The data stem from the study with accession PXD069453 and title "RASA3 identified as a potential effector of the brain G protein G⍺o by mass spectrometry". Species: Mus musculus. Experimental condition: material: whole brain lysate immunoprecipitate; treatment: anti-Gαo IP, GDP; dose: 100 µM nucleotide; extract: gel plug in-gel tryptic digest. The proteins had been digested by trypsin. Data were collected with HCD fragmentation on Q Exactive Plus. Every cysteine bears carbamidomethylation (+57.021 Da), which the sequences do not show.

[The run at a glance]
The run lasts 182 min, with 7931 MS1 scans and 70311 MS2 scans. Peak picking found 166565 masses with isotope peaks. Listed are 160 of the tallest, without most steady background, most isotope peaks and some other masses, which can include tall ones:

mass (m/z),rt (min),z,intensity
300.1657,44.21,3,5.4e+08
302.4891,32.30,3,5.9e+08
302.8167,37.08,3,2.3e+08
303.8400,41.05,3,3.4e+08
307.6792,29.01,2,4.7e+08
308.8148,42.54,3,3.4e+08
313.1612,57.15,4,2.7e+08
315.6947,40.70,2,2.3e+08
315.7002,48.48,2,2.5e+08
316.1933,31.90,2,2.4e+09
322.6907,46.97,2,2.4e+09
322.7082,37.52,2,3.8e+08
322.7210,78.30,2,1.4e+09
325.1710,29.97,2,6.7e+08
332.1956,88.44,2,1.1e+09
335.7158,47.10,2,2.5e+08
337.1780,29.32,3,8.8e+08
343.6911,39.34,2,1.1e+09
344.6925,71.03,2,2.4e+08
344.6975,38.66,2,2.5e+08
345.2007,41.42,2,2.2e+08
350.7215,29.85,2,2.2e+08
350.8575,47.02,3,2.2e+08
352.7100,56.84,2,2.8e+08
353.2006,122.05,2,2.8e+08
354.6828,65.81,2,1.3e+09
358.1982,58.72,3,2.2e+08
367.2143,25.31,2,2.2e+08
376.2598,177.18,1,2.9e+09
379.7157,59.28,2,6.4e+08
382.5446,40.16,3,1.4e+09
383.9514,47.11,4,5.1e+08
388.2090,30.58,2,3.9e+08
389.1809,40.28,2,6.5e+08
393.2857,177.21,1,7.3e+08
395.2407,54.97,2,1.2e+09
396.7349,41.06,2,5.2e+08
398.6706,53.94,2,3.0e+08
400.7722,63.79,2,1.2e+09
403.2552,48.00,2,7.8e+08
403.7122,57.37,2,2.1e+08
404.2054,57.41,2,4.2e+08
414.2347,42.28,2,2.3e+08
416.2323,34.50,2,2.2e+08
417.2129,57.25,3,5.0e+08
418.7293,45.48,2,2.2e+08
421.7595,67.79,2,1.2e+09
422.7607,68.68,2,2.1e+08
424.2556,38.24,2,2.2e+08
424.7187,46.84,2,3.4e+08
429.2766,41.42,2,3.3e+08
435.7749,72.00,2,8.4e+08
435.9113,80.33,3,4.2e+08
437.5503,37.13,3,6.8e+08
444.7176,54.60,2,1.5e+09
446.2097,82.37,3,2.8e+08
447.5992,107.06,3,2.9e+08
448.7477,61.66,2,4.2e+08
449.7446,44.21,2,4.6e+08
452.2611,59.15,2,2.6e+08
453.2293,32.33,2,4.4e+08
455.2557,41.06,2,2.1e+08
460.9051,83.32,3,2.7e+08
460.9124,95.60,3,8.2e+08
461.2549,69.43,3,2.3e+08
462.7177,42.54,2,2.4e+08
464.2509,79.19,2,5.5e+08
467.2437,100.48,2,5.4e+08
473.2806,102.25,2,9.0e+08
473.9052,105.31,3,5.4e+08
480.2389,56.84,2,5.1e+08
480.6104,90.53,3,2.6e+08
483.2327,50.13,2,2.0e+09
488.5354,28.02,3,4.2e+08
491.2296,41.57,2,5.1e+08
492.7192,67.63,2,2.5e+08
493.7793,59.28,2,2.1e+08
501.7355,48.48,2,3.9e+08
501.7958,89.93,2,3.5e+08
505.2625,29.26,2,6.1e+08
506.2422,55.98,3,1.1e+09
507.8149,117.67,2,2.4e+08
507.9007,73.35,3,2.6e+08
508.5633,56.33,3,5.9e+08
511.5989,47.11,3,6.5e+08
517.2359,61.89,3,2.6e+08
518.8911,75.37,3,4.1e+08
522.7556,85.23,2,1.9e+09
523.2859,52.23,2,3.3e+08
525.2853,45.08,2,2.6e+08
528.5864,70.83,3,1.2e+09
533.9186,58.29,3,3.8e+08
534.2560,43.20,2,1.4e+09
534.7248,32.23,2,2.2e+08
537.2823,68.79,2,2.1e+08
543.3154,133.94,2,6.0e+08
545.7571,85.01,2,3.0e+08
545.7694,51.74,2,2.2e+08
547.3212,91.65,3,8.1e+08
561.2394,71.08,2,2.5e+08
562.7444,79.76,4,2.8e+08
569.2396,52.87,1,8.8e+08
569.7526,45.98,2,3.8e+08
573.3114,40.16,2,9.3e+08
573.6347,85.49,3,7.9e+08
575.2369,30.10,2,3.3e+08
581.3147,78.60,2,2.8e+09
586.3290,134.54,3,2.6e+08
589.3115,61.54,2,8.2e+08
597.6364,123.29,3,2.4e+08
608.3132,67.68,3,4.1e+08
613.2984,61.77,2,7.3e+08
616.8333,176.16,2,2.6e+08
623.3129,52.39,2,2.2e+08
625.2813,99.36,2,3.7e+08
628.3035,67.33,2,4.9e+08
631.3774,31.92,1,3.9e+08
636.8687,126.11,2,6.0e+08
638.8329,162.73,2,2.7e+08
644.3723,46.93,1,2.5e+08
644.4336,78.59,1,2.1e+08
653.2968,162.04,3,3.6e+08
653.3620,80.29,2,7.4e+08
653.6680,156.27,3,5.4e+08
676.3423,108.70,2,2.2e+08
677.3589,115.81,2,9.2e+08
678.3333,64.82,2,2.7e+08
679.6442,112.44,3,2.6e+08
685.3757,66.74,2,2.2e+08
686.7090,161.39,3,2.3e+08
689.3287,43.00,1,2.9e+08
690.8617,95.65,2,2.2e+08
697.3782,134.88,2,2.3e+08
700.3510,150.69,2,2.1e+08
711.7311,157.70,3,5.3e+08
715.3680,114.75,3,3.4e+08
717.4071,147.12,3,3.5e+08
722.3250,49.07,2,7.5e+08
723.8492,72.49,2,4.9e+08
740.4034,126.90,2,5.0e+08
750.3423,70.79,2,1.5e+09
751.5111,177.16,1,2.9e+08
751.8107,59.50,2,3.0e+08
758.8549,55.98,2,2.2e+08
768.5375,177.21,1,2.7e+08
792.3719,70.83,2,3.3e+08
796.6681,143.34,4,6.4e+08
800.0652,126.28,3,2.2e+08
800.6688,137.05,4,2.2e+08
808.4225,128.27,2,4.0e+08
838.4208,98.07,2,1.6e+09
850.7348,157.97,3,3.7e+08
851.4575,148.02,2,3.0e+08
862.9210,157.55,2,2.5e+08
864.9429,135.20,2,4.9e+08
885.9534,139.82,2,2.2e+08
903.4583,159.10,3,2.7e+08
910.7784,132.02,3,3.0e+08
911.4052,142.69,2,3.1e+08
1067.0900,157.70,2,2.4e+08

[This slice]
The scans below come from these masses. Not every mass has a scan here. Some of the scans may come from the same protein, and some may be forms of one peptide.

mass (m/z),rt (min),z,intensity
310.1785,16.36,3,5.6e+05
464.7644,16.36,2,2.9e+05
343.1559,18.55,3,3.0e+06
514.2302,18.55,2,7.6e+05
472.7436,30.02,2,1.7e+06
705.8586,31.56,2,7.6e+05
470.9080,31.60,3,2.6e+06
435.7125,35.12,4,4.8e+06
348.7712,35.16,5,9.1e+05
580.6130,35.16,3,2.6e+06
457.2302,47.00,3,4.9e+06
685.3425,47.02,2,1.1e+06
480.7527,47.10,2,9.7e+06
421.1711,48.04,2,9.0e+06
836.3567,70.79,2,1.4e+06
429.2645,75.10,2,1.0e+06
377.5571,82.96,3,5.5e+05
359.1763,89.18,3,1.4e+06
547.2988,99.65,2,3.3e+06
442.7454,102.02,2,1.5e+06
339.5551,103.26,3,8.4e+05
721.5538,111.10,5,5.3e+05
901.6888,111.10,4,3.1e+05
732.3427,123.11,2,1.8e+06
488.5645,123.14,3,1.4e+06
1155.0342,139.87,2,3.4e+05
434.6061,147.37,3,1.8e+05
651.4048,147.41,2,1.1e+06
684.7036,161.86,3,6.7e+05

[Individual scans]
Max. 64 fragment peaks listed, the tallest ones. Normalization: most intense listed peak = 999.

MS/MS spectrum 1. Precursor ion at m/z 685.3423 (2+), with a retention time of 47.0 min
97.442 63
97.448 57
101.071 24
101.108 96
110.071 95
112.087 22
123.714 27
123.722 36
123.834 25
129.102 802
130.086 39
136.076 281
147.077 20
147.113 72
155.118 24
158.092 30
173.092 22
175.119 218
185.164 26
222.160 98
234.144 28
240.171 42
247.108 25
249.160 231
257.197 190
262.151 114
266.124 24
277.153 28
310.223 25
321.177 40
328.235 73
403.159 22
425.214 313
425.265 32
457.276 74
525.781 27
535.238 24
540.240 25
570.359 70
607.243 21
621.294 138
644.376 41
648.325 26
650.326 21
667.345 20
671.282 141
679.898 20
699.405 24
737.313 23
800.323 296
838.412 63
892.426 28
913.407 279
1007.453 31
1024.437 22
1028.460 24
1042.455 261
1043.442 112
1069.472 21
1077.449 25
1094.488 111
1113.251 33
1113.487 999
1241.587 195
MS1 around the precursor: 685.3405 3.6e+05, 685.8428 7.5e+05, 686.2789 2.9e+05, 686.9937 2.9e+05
Best match: KKAEIEMDYSR [very high, 99%]
Peak assignments: a1 = 101.108; Imm-R-NH3 = 112.087; Imm-Y = 136.076; y1-NH3 = 158.092; y1 = 175.119; b2-NH3 = 240.171; b2 = 257.197; y2 = 262.151; b3-H2O = 310.223; b3 = 328.235; y3 = 425.214; b4 = 457.276; y4 = 540.240; b5 = 570.359; y10++ = 621.294; y5 = 671.282; b6 = 699.405; y6 = 800.323; y7 = 913.407; y8-H2O = 1024.437; y8 = 1042.455; y9 = 1113.487; y10 = 1241.587

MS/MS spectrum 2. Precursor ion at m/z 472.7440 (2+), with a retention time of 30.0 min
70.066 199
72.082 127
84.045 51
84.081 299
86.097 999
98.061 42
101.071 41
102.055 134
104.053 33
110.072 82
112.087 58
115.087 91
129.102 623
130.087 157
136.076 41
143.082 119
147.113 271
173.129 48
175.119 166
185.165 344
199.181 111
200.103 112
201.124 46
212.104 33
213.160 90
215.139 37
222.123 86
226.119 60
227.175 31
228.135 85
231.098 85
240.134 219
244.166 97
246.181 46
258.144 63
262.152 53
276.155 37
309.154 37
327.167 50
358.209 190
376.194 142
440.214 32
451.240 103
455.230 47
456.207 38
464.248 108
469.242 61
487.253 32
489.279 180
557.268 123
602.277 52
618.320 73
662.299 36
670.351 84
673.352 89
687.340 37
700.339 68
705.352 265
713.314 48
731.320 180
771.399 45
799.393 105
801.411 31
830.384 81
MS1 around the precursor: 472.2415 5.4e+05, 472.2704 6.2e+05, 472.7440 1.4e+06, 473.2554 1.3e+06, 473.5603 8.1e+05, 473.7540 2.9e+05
Best match: [-17.0265]-QKSELNSR [very high, 99%]
Peak assignments: a1 = 84.045; Imm-K-NH3 = 84.081; Imm-L/I = 86.097; Imm-Q = 101.071; Imm-E = 102.055; Imm-R-NH3 = 112.087; y1 = 175.119; b2-H2O = 222.123; b2 = 240.134; y2 = 262.152; b3-H2O = 309.154; b3 = 327.167; y3 = 376.194; b4 = 456.207; y4 = 489.279; y5 = 618.320; y6-H2O = 687.340; y6 = 705.352

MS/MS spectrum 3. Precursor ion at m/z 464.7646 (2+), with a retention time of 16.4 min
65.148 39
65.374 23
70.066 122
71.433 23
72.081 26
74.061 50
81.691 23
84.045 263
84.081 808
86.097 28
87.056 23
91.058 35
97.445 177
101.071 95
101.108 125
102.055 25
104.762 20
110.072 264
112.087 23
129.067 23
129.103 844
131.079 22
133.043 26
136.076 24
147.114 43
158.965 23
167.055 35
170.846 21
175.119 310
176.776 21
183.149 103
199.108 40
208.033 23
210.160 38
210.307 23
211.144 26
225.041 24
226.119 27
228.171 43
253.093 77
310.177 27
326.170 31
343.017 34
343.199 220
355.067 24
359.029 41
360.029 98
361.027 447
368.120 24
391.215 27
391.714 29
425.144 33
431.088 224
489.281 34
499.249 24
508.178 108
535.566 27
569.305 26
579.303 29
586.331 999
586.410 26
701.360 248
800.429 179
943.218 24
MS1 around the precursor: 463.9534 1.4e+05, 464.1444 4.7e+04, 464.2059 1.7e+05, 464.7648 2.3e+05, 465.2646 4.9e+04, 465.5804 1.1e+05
Best match: KVDPAKDR [very high, 99%]
Peak assignments: Imm-P = 70.066; Imm-V = 72.081; Imm-K-NH3 = 84.081; a1 = 101.108; Imm-R-NH3 = 112.087; y1 = 175.119; b2-H2O = 210.160; b2-NH3 = 211.144; b2 = 228.171; b3-NH3 = 326.170; b3 = 343.199; y7-H2O++ = 391.714; y4 = 489.281; y5-NH3 = 569.305; y5 = 586.331; y6 = 701.360; y7 = 800.429

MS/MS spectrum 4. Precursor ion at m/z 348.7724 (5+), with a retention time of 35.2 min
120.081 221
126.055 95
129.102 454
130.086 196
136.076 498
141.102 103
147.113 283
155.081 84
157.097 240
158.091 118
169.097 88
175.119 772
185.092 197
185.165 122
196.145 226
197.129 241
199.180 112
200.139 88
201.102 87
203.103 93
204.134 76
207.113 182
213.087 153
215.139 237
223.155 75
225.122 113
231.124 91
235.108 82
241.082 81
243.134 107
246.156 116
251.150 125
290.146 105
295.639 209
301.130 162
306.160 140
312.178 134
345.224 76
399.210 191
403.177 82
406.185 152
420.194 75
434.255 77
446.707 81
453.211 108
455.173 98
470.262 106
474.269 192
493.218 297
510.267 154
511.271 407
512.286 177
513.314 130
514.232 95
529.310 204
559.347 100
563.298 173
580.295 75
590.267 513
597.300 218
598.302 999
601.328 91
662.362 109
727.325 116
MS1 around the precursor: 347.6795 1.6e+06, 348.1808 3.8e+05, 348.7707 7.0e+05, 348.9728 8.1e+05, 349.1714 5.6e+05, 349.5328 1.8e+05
Best match: VLEAGDKHYHPSCAR [very high, 99%]
Peak assignments: Imm-Y = 136.076; y1-NH3 = 158.091; y1 = 175.119; a2 = 185.165; y2 = 246.156; y5++ = 295.639; y3 = 406.185; b5 = 470.262; y4 = 493.218; y8++ = 514.232; y5 = 590.267; y6 = 727.325

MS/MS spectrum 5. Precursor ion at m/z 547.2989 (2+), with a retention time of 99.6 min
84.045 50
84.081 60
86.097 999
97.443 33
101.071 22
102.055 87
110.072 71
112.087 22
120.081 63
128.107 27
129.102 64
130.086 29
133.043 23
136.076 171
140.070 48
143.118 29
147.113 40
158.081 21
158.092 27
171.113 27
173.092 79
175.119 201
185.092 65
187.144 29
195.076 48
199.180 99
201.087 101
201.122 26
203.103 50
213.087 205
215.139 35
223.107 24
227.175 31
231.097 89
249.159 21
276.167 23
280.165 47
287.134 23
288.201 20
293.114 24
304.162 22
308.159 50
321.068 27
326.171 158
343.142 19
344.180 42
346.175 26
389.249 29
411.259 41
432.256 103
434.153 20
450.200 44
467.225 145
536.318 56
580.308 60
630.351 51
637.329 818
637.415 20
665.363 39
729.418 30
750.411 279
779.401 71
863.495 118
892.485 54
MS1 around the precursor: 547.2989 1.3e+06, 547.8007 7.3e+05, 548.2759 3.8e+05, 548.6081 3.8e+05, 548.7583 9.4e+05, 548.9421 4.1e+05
Best match: ETLIGIYER [very high, 99%]
Peak assignments: Imm-E-H2O = 84.045; Imm-L/I = 86.097; a1 = 102.055; Imm-R-NH3 = 112.087; Imm-Y = 136.076; internal-IG-CO = 143.118; y1-NH3 = 158.092; internal-IG = 171.113; y1 = 175.119; internal-TL-CO = 187.144; internal-LI-CO = 199.180; a2 = 203.103; b2-H2O = 213.087; internal-TL = 215.139; internal-LI = 227.175; b2 = 231.097; y2-NH3 = 287.134; internal-YE = 293.114; y2 = 304.162; b3-H2O = 326.171; b3 = 344.180; y7++ = 432.256; y3-NH3 = 450.200; y3 = 467.225; y4 = 580.308; y5 = 637.329; y6 = 750.411; y7 = 863.495

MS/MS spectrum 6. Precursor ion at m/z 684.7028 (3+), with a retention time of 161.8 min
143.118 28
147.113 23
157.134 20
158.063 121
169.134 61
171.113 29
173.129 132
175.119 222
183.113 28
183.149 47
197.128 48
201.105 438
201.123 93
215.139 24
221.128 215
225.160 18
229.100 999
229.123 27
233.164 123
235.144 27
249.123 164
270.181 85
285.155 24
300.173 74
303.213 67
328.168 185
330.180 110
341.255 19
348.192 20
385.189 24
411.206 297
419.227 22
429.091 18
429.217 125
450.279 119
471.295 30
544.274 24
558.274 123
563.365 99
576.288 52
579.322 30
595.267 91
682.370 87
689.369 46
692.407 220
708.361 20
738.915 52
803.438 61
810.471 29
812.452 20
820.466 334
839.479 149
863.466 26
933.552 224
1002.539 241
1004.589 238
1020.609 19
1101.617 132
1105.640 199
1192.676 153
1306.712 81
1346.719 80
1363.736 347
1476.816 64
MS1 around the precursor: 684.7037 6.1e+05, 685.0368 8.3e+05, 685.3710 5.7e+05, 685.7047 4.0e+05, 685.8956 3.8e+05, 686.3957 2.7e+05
Best match: [+26.0157]-MAVTFIGNSTAIQELFKR [high, 90%]
Peak assignments: internal-AV-CO = 143.118; b1 = 158.063; internal-AV = 171.113; internal-VT-CO = 173.129; y1 = 175.119; internal-VT-H2O = 183.113; a2 = 201.105; internal-VT = 201.123; internal-TF-CO = 221.128; b2 = 229.100; internal-TF = 249.123; internal-IGN = 285.155; a3 = 300.173; y2 = 303.213; b3 = 328.168; internal-VTF-H2O = 330.180; internal-VTF = 348.192; b4-H2O = 411.206; internal-AVTF = 419.227; b4 = 429.217; y3 = 450.279; b5-H2O = 558.274; y4 = 563.365; b5 = 576.288; y12++ = 682.370; b6 = 689.369; y5 = 692.407; y13++ = 738.915; y6-NH3 = 803.438; y14++ = 812.452; y6 = 820.466; y7 = 933.552; y8 = 1004.589; y9 = 1105.640; y10 = 1192.676; y11 = 1306.712; y12-NH3 = 1346.719; y12 = 1363.736; y13 = 1476.816

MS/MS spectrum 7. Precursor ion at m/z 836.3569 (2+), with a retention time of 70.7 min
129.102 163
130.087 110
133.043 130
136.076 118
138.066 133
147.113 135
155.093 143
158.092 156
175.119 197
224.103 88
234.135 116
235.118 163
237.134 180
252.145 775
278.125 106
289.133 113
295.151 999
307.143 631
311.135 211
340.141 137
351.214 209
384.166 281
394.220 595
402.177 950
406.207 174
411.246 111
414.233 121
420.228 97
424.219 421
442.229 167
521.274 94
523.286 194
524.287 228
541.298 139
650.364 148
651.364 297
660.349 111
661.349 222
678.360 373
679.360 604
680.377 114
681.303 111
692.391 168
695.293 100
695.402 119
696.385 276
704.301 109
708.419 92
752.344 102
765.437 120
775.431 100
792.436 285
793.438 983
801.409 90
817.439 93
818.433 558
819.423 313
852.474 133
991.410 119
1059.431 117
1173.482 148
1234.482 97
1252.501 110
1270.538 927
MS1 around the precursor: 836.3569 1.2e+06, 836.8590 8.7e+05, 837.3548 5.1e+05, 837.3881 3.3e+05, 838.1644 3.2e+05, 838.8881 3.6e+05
Best match: TYHPNCFACTICK [very high, 99%]
Peak assignments: y1-H2O = 129.102; y1-NH3 = 130.087; Imm-C(cam) = 133.043; Imm-Y = 136.076; y1 = 147.113; y2-H2O = 289.133; y2 = 307.143; b3-H2O = 384.166; b3 = 402.177; y3 = 420.228; y4 = 521.274; y5 = 681.303; y11-H2O++ = 695.293; y11++ = 704.301; y6 = 752.344; b8 = 991.410; y9 = 1173.482; b10-H2O = 1234.482; y10 = 1270.538

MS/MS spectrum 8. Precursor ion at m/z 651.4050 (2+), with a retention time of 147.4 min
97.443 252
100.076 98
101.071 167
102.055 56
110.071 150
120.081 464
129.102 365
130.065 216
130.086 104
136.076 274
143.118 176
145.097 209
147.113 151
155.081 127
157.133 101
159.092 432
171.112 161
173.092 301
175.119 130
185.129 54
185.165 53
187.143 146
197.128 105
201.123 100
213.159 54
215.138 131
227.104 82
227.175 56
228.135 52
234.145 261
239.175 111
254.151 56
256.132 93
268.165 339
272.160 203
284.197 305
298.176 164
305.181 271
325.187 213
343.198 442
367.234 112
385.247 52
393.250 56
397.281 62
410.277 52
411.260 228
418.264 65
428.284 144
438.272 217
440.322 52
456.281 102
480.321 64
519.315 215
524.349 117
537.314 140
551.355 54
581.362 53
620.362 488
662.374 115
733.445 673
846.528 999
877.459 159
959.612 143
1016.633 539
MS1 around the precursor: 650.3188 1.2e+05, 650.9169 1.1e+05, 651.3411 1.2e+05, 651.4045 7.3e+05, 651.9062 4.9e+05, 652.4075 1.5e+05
Best match: ATIGILITTIASK [very high, 99%]
Peak assignments: y1-H2O = 129.102; y1-NH3 = 130.086; internal-IG-CO = 143.118; a2 = 145.097; y1 = 147.113; b2-H2O = 155.081; internal-IA-CO = 157.133; internal-IG = 171.112; b2 = 173.092; internal-IA = 185.129; internal-TI-CO = 187.143; internal-TI-H2O = 197.128; internal-TI = 215.138; internal-IL = 227.175; y2 = 234.145; internal-TIG-H2O = 254.151; b3-H2O = 268.165; internal-TIG = 272.160; internal-IGI = 284.197; y3 = 305.181; b4-H2O = 325.187; b4 = 343.198; internal-TIGI = 385.247; internal-IGIL = 397.281; y4 = 418.264; a5 = 428.284; b5-H2O = 438.272; b5 = 456.281; y5 = 519.315; b6-H2O = 551.355; y6 = 620.362; y7 = 733.445; y8 = 846.528; y9 = 959.612; y10 = 1016.633

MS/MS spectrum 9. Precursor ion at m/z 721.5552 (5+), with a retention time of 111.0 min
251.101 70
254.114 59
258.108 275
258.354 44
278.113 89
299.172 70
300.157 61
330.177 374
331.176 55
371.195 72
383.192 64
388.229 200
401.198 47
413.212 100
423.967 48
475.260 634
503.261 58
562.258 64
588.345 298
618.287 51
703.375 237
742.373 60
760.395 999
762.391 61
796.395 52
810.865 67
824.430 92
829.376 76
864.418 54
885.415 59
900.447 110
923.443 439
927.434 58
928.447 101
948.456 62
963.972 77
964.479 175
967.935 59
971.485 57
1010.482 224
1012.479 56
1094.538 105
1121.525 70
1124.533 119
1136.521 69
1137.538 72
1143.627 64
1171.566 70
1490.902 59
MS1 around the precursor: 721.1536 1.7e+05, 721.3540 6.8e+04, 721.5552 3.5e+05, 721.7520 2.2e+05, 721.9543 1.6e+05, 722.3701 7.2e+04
Best match: TSSLPGYGKN[+0.9840]GLHRPVSTDFAQYNSYGDISGGVR selected as M+2 [very low, 35%]; TSSLPGYGKNGLHRPVSTDFAQYNSYGDISGGVR selected as M+3 [very low, 20%]; something unlisted [low, 45%]
Deamidation and a 13C precursor both add about 1 Da.
Peak assignments, taking the likeliest candidate: internal-SY = 251.101; b3-H2O = 258.108; internal-YN = 278.113; b4-H2O = 371.195; y4 = 388.229; y5 = 475.260; internal-PGYGK = 503.261; y6 = 588.345; internal-PGYGKN[+0.9840] = 618.287; y7 = 703.375; y8-H2O = 742.373; y8 = 760.395; b16-H2O++ = 824.430; y9 = 923.443; y10 = 1010.482; y11 = 1124.533; y21-NH3++ = 1136.521

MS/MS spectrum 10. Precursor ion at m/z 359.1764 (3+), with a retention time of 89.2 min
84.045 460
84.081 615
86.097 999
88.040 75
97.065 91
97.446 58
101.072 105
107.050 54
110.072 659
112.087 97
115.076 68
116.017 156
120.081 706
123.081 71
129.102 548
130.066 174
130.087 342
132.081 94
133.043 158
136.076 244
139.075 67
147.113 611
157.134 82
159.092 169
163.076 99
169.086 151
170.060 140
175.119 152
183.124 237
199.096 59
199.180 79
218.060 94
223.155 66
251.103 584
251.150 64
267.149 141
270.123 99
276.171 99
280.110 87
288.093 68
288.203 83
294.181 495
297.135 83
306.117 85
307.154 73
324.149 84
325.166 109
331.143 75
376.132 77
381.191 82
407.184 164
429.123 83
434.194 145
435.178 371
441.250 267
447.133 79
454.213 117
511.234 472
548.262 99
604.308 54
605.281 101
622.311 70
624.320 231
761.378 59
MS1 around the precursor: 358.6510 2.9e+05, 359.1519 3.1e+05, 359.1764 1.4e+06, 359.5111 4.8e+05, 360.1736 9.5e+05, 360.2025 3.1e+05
Best match: QWHLGCFK [very high, 99%]
Peak assignments: Imm-Q-NH3 = 84.045; Imm-K-NH3 = 84.081; Imm-L/I = 86.097; a1 = 101.072; Imm-H = 110.072; Imm-F = 120.081; y1-H2O = 129.102; y1-NH3 = 130.087; Imm-C(cam) = 133.043; y1 = 147.113; Imm-W = 159.092; internal-GC = 218.060; internal-HL-CO = 223.155; internal-HL = 251.150; y2-H2O = 276.171; y2 = 294.181; b2-H2O = 297.135; internal-WH = 324.149; internal-LGC = 331.143; y6++ = 381.191; b3-H2O = 434.194; b3-NH3 = 435.178; y3 = 454.213; y4 = 511.234; b4-NH3 = 548.262; b5-NH3 = 605.281; b5 = 622.311; y5 = 624.320; y6 = 761.378

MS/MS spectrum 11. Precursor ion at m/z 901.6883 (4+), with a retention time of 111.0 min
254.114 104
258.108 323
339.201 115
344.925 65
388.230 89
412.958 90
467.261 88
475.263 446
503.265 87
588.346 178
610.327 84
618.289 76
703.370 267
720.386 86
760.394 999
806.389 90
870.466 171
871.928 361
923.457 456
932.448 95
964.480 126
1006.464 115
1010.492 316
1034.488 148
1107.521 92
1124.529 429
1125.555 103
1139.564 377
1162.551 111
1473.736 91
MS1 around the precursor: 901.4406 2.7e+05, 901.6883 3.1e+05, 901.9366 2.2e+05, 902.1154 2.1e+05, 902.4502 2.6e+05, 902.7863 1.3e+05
Best match: TSSLPGYGKN[+0.9840]GLHRPVSTDFAQYNSYGDISGGVR selected as M+2 [high, 85%]; something unlisted [very low, 15%]
Peak assignments: b3-H2O = 258.108; y4 = 388.230; y5 = 475.263; internal-PGYGK = 503.265; y6 = 588.346; internal-PGYGKN[+0.9840] = 618.289; y7 = 703.370; y8 = 760.394; y9 = 923.457; y10 = 1010.492; y11-NH3 = 1107.521; y11 = 1124.529

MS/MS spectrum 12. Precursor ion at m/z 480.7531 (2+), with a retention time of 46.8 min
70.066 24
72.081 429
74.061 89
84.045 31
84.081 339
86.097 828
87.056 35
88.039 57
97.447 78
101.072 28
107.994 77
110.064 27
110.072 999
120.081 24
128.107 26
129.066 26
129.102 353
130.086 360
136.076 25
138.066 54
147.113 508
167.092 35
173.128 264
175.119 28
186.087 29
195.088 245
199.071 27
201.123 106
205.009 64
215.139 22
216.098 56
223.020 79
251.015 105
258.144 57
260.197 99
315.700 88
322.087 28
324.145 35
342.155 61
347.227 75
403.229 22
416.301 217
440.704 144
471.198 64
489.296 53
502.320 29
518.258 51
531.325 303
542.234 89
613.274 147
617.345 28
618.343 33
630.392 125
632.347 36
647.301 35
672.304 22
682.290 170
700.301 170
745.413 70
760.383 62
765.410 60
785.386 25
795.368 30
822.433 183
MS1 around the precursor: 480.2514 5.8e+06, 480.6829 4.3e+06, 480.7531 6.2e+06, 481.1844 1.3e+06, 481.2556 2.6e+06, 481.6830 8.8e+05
Best match: TNQDLLEK [moderate, 80%]; something unlisted [very low, 20%]
Peak assignments: a1 = 74.061; Imm-E-H2O = 84.045; Imm-K-NH3 = 84.081; Imm-L/I = 86.097; Imm-N = 87.056; Imm-D = 88.039; Imm-Q = 101.072; y1-H2O = 129.102; y1-NH3 = 130.086; y1 = 147.113; b2-NH3 = 199.071; b2 = 216.098; y2-H2O = 258.144; y4 = 502.320; y5 = 617.345; y6 = 745.413

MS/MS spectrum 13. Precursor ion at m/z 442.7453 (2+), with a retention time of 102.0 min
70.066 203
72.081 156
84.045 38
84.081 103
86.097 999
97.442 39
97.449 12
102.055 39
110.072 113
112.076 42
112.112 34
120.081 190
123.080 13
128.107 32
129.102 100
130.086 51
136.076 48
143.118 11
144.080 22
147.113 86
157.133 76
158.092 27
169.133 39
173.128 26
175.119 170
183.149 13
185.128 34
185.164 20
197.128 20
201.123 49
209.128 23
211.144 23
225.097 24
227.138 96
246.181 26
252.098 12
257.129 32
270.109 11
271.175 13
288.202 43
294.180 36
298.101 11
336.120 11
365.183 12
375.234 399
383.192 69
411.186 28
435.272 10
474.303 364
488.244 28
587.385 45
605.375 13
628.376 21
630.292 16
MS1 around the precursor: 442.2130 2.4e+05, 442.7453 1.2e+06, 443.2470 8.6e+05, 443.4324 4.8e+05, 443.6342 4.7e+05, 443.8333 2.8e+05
Best match: [-17.0265]-QDALVSLR [very high, 99%]
Peak assignments: Imm-V = 72.081; a1 = 84.045; Imm-L/I = 86.097; internal-AL-CO = 157.133; y1-NH3 = 158.092; internal-SL-CO = 173.128; y1 = 175.119; internal-AL = 185.128; internal-SL = 201.123; a3 = 270.109; y2-NH3 = 271.175; y2 = 288.202; b3 = 298.101; y3 = 375.234; a4 = 383.192; b4 = 411.186; y4 = 474.303; y5 = 587.385

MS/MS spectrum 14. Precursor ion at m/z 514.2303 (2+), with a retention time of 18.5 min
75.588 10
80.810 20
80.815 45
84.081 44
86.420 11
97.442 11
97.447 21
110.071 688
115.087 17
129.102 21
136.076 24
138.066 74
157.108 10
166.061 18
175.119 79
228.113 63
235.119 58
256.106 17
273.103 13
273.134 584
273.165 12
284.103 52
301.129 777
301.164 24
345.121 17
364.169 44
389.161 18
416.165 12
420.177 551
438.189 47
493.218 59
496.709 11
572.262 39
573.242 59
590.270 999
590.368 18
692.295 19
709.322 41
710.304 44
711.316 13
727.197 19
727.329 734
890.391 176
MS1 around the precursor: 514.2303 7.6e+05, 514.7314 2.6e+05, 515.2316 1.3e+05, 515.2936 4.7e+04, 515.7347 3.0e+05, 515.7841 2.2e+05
Compared with scan 4, this peptide measures about 712.38 Da lighter. Recurring here: scan 4's y1, y4, y5 and y6.
Best match: HYHPSCAR [very high, 99%]
Peak assignments: Imm-H = 110.071; Imm-Y = 136.076; y1-H2O = 157.108; y1 = 175.119; internal-HP = 235.119; a2 = 273.134; b2 = 301.129; internal-PSC = 345.121; y6++ = 364.169; y3-NH3 = 389.161; b3-H2O = 420.177; b3 = 438.189; y4 = 493.218; y5-H2O = 572.262; y5-NH3 = 573.242; y5 = 590.270; y6-H2O = 709.322; y6-NH3 = 710.304; y6 = 727.329; y7 = 890.391

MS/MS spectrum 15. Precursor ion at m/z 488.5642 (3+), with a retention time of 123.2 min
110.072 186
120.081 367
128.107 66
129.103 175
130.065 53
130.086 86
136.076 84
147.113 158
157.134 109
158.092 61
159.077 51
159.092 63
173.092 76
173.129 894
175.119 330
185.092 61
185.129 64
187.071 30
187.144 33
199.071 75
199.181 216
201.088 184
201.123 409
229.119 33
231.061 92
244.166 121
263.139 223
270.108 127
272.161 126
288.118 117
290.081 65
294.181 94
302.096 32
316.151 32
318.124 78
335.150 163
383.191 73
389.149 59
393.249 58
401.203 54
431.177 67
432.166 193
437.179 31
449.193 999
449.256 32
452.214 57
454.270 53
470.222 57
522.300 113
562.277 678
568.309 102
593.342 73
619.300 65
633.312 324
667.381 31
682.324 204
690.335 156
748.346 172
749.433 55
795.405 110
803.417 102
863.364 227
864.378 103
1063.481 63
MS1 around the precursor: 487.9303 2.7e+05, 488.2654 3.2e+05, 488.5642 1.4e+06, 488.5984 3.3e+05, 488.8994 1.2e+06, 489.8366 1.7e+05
Best match: SLAESIDDALNCR [very high, 99%]
Peak assignments: internal-LA-CO = 157.134; y1-NH3 = 158.092; internal-DA-CO = 159.077; internal-AE-CO = 173.092; a2 = 173.129; y1 = 175.119; internal-LA = 185.129; internal-DA = 187.071; internal-AE = 201.088; b2 = 201.123; internal-ID = 229.119; internal-DD = 231.061; a3 = 244.166; internal-AES-H2O = 270.108; b3 = 272.161; internal-AES = 288.118; internal-DDA = 302.096; internal-SID = 316.151; y2-NH3 = 318.124; y2 = 335.150; b4-H2O = 383.191; b4 = 401.203; internal-SIDD = 431.177; y3-NH3 = 432.166; y3 = 449.193; b5-H2O = 470.222; y4 = 562.277; y5 = 633.312; y6 = 748.346; y7 = 863.364; y9 = 1063.481
Likely also present: DPNKLVLCEVFK, charge 3, m/z 487.93; its peaks: y1 = 147.113; y2 = 294.181; y3 = 393.249; b5 = 568.309; b6 = 667.381; y5 = 682.324; y6 = 795.405

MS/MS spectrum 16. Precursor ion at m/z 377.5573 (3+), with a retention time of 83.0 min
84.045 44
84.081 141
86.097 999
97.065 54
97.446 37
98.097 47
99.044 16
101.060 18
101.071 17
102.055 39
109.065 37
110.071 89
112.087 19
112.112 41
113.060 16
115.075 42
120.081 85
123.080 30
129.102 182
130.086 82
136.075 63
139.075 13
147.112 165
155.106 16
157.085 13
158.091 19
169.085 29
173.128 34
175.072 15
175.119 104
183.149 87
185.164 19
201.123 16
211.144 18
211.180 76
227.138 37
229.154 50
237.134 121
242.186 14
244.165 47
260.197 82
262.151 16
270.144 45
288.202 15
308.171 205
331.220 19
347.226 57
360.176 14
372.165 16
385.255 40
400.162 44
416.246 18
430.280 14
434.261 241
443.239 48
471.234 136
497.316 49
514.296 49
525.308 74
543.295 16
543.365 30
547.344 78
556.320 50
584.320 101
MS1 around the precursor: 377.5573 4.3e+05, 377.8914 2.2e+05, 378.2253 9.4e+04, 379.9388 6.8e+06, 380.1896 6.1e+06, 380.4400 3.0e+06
Best match: VHAYIISSLK [very high, 99%]
Peak assignments: Imm-K-NH3 = 84.081; Imm-L/I = 86.097; Imm-H = 110.071; y1-H2O = 129.102; y1-NH3 = 130.086; Imm-Y = 136.075; y1 = 147.112; internal-IS-CO = 173.128; internal-SS = 175.072; internal-IS = 201.123; b2 = 237.134; y2-H2O = 242.186; y2 = 260.197; b3 = 308.171; y3 = 347.226; internal-HAY = 372.165; y4-H2O = 416.246; y4 = 434.261; a4 = 443.239; b4 = 471.234; y5 = 547.344; a5 = 556.320; b5 = 584.320

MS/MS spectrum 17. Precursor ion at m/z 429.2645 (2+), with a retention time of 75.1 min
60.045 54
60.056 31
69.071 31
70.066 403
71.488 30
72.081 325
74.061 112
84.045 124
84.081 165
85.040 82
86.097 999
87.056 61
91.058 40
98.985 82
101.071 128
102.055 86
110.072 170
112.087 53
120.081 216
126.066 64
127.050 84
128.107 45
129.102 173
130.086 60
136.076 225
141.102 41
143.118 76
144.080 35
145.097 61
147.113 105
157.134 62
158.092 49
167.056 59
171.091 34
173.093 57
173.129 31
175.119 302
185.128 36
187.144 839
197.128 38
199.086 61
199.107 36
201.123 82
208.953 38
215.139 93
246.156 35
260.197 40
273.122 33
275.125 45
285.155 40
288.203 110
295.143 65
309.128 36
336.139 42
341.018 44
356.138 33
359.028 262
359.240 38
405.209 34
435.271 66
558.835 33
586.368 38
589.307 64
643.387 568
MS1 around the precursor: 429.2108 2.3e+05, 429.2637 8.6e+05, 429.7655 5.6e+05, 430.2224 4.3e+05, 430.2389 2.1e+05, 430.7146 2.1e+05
Best match: TIGNLIAR [very high, 99%]
Peak assignments: a1 = 74.061; Imm-L/I = 86.097; Imm-N = 87.056; Imm-R-NH3 = 112.087; internal-IA-CO = 157.134; y1-NH3 = 158.092; y1 = 175.119; internal-IA = 185.128; a2 = 187.144; b2-H2O = 197.128; b2 = 215.139; y2 = 246.156; internal-IGN = 285.155; y3 = 359.240; y5 = 586.368; y6 = 643.387

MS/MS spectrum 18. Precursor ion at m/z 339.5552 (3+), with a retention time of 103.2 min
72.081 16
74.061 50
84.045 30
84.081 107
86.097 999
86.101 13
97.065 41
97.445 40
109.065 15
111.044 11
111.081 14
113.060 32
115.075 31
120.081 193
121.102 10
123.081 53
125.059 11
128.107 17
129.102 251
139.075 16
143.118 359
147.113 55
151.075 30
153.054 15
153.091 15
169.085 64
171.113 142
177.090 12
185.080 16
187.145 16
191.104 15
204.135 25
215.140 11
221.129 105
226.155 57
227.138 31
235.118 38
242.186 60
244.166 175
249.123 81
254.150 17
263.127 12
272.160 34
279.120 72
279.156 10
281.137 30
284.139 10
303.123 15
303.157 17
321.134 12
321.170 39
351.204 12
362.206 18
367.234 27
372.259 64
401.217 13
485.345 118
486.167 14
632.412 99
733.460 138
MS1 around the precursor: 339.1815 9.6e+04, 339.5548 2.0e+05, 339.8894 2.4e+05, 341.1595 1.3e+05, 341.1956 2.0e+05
Best match: LGLTFLKPK [very high, 99%]
Peak assignments: y1++ = 74.061; Imm-K-NH3 = 84.081; Imm-L/I = 86.097; Imm-F = 120.081; y1-H2O = 129.102; a2 = 143.118; y1 = 147.113; b2 = 171.113; internal-LT-CO = 187.145; internal-LT = 215.140; internal-TF-CO = 221.129; y2-H2O = 226.155; y2-NH3 = 227.138; internal-LK = 242.186; y2 = 244.166; internal-TF = 249.123; internal-GLT-H2O = 254.150; internal-GLT = 272.160; internal-LTF = 362.206; y6++ = 367.234; y3 = 372.259; y4 = 485.345; y5 = 632.412; y6 = 733.460

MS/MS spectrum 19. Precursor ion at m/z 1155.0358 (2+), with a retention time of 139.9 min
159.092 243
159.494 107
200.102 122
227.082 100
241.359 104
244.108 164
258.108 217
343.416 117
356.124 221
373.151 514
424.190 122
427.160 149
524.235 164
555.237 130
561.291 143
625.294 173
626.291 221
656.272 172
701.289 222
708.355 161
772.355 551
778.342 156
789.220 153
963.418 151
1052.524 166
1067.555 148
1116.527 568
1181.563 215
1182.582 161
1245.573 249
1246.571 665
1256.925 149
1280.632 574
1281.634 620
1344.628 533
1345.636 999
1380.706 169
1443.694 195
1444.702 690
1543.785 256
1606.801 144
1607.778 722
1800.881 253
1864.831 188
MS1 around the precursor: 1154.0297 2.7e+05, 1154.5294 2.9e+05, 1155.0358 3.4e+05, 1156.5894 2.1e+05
Best match: unidentified
Seems to contain ions of: WGEAGAEYVVESTGVFTTM[+15.9949]EK, charge 2, m/z 1154.03; its peaks: b2 = 244.108; b3 = 373.151; y4 = 524.235; b7 = 701.289; y6 = 772.355; b9 = 963.418; y10 = 1116.527; y11 = 1245.573; y12 = 1344.628; y13 = 1443.694

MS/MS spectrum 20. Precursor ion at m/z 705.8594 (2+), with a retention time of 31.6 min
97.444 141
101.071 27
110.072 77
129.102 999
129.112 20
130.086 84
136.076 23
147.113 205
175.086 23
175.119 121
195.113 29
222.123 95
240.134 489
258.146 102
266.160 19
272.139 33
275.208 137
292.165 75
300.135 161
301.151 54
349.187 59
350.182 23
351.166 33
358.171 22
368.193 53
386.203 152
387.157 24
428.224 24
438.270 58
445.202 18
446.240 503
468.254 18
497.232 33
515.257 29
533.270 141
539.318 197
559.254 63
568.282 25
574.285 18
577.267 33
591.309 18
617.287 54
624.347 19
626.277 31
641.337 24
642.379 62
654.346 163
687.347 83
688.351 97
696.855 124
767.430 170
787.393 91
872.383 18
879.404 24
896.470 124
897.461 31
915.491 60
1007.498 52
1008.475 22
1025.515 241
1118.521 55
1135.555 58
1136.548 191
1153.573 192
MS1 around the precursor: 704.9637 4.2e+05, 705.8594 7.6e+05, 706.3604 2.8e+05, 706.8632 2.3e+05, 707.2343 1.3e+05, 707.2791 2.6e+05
Best match: EKQEEIDTYKK [very high, 99%]
Peak assignments: Imm-Q = 101.071; y1-H2O = 129.102; y1-NH3 = 130.086; Imm-Y = 136.076; y1 = 147.113; b2-H2O = 240.134; b2 = 258.146; y2 = 275.208; internal-YK = 292.165; b3-H2O = 368.193; b3 = 386.203; y3 = 438.270; b4-H2O = 497.232; y4 = 539.318; y9-H2O++ = 568.282; b5-H2O = 626.277; y10++ = 641.337; y5 = 654.346; precursor-H2O++ = 696.855; y6 = 767.430; y7 = 896.470; y8-H2O = 1007.498; y8 = 1025.515; y9-H2O = 1135.555; y9-NH3 = 1136.548; y9 = 1153.573

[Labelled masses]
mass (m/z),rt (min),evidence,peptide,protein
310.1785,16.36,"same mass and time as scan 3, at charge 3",KVDPAKDR,Gas7
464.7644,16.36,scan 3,KVDPAKDR,Gas7
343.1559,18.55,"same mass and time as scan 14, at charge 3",HYHPSCAR,Ablim1
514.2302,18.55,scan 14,HYHPSCAR,Ablim1
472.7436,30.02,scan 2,[-17.0265]-QKSELNSR,Rufy3
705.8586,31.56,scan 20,EKQEEIDTYKK,Erc1
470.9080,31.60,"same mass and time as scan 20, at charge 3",EKQEEIDTYKK,Erc1
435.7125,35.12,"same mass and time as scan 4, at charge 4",VLEAGDKHYHPSCAR,Ablim1
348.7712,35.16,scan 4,VLEAGDKHYHPSCAR,Ablim1
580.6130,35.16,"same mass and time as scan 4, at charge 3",VLEAGDKHYHPSCAR,Ablim1
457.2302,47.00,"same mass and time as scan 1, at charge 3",KKAEIEMDYSR,Srgap2
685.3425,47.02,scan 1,KKAEIEMDYSR,Srgap2
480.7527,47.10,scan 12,TNQDLLEK (uncertain),"Jakmip1, if the peptide is right"
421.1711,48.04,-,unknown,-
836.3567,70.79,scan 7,TYHPNCFACTICK,Ablim1
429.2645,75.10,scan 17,TIGNLIAR,Ppp6r2
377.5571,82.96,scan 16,VHAYIISSLK,Ehd1 (or a close relative)
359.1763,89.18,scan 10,QWHLGCFK,Ablim1
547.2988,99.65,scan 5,ETLIGIYER,Iqsec1
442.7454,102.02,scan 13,[-17.0265]-QDALVSLR,Rufy3
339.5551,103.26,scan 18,LGLTFLKPK,Tbcd
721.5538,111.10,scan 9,TSSLPGYGKN[+0.9840]GLHRPVSTDFAQYNSYGDISGGVR selected as M+2 (only a guess),"Ablim1, if the peptide is right"
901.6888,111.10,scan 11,TSSLPGYGKN[+0.9840]GLHRPVSTDFAQYNSYGDISGGVR selected as M+2,Ablim1
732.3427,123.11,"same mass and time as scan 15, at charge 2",SLAESIDDALNCR,Iqsec1
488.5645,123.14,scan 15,SLAESIDDALNCR,Iqsec1
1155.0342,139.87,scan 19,unknown,-
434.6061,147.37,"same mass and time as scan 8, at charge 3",ATIGILITTIASK,Tnpo2
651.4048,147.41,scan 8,ATIGILITTIASK,Tnpo2
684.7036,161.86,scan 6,[+26.0157]-MAVTFIGNSTAIQELFKR,Tubb5

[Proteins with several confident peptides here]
- Scans 2 and 13: 2 peptides of Protein RUFY3 (Rufy3, Q9D394). These scans cover residues 388-395 and 421-428 of its 469 residues.
- Scans 4, 7, 10, 11 and 14: 5 peptides of Actin-binding LIM protein 1 (Ablim1, Q8K4G5). These scans cover residues 176-188, 245-252, 296-310 and 736-769 of its 861 residues. Scan 9 may belong here too.
- Scans 5 and 15: 2 peptides of IQ motif and SEC7 domain-containing protein 1 (Iqsec1, Q8R0S2). These scans cover residues 247-259 and 696-704 of its 961 residues.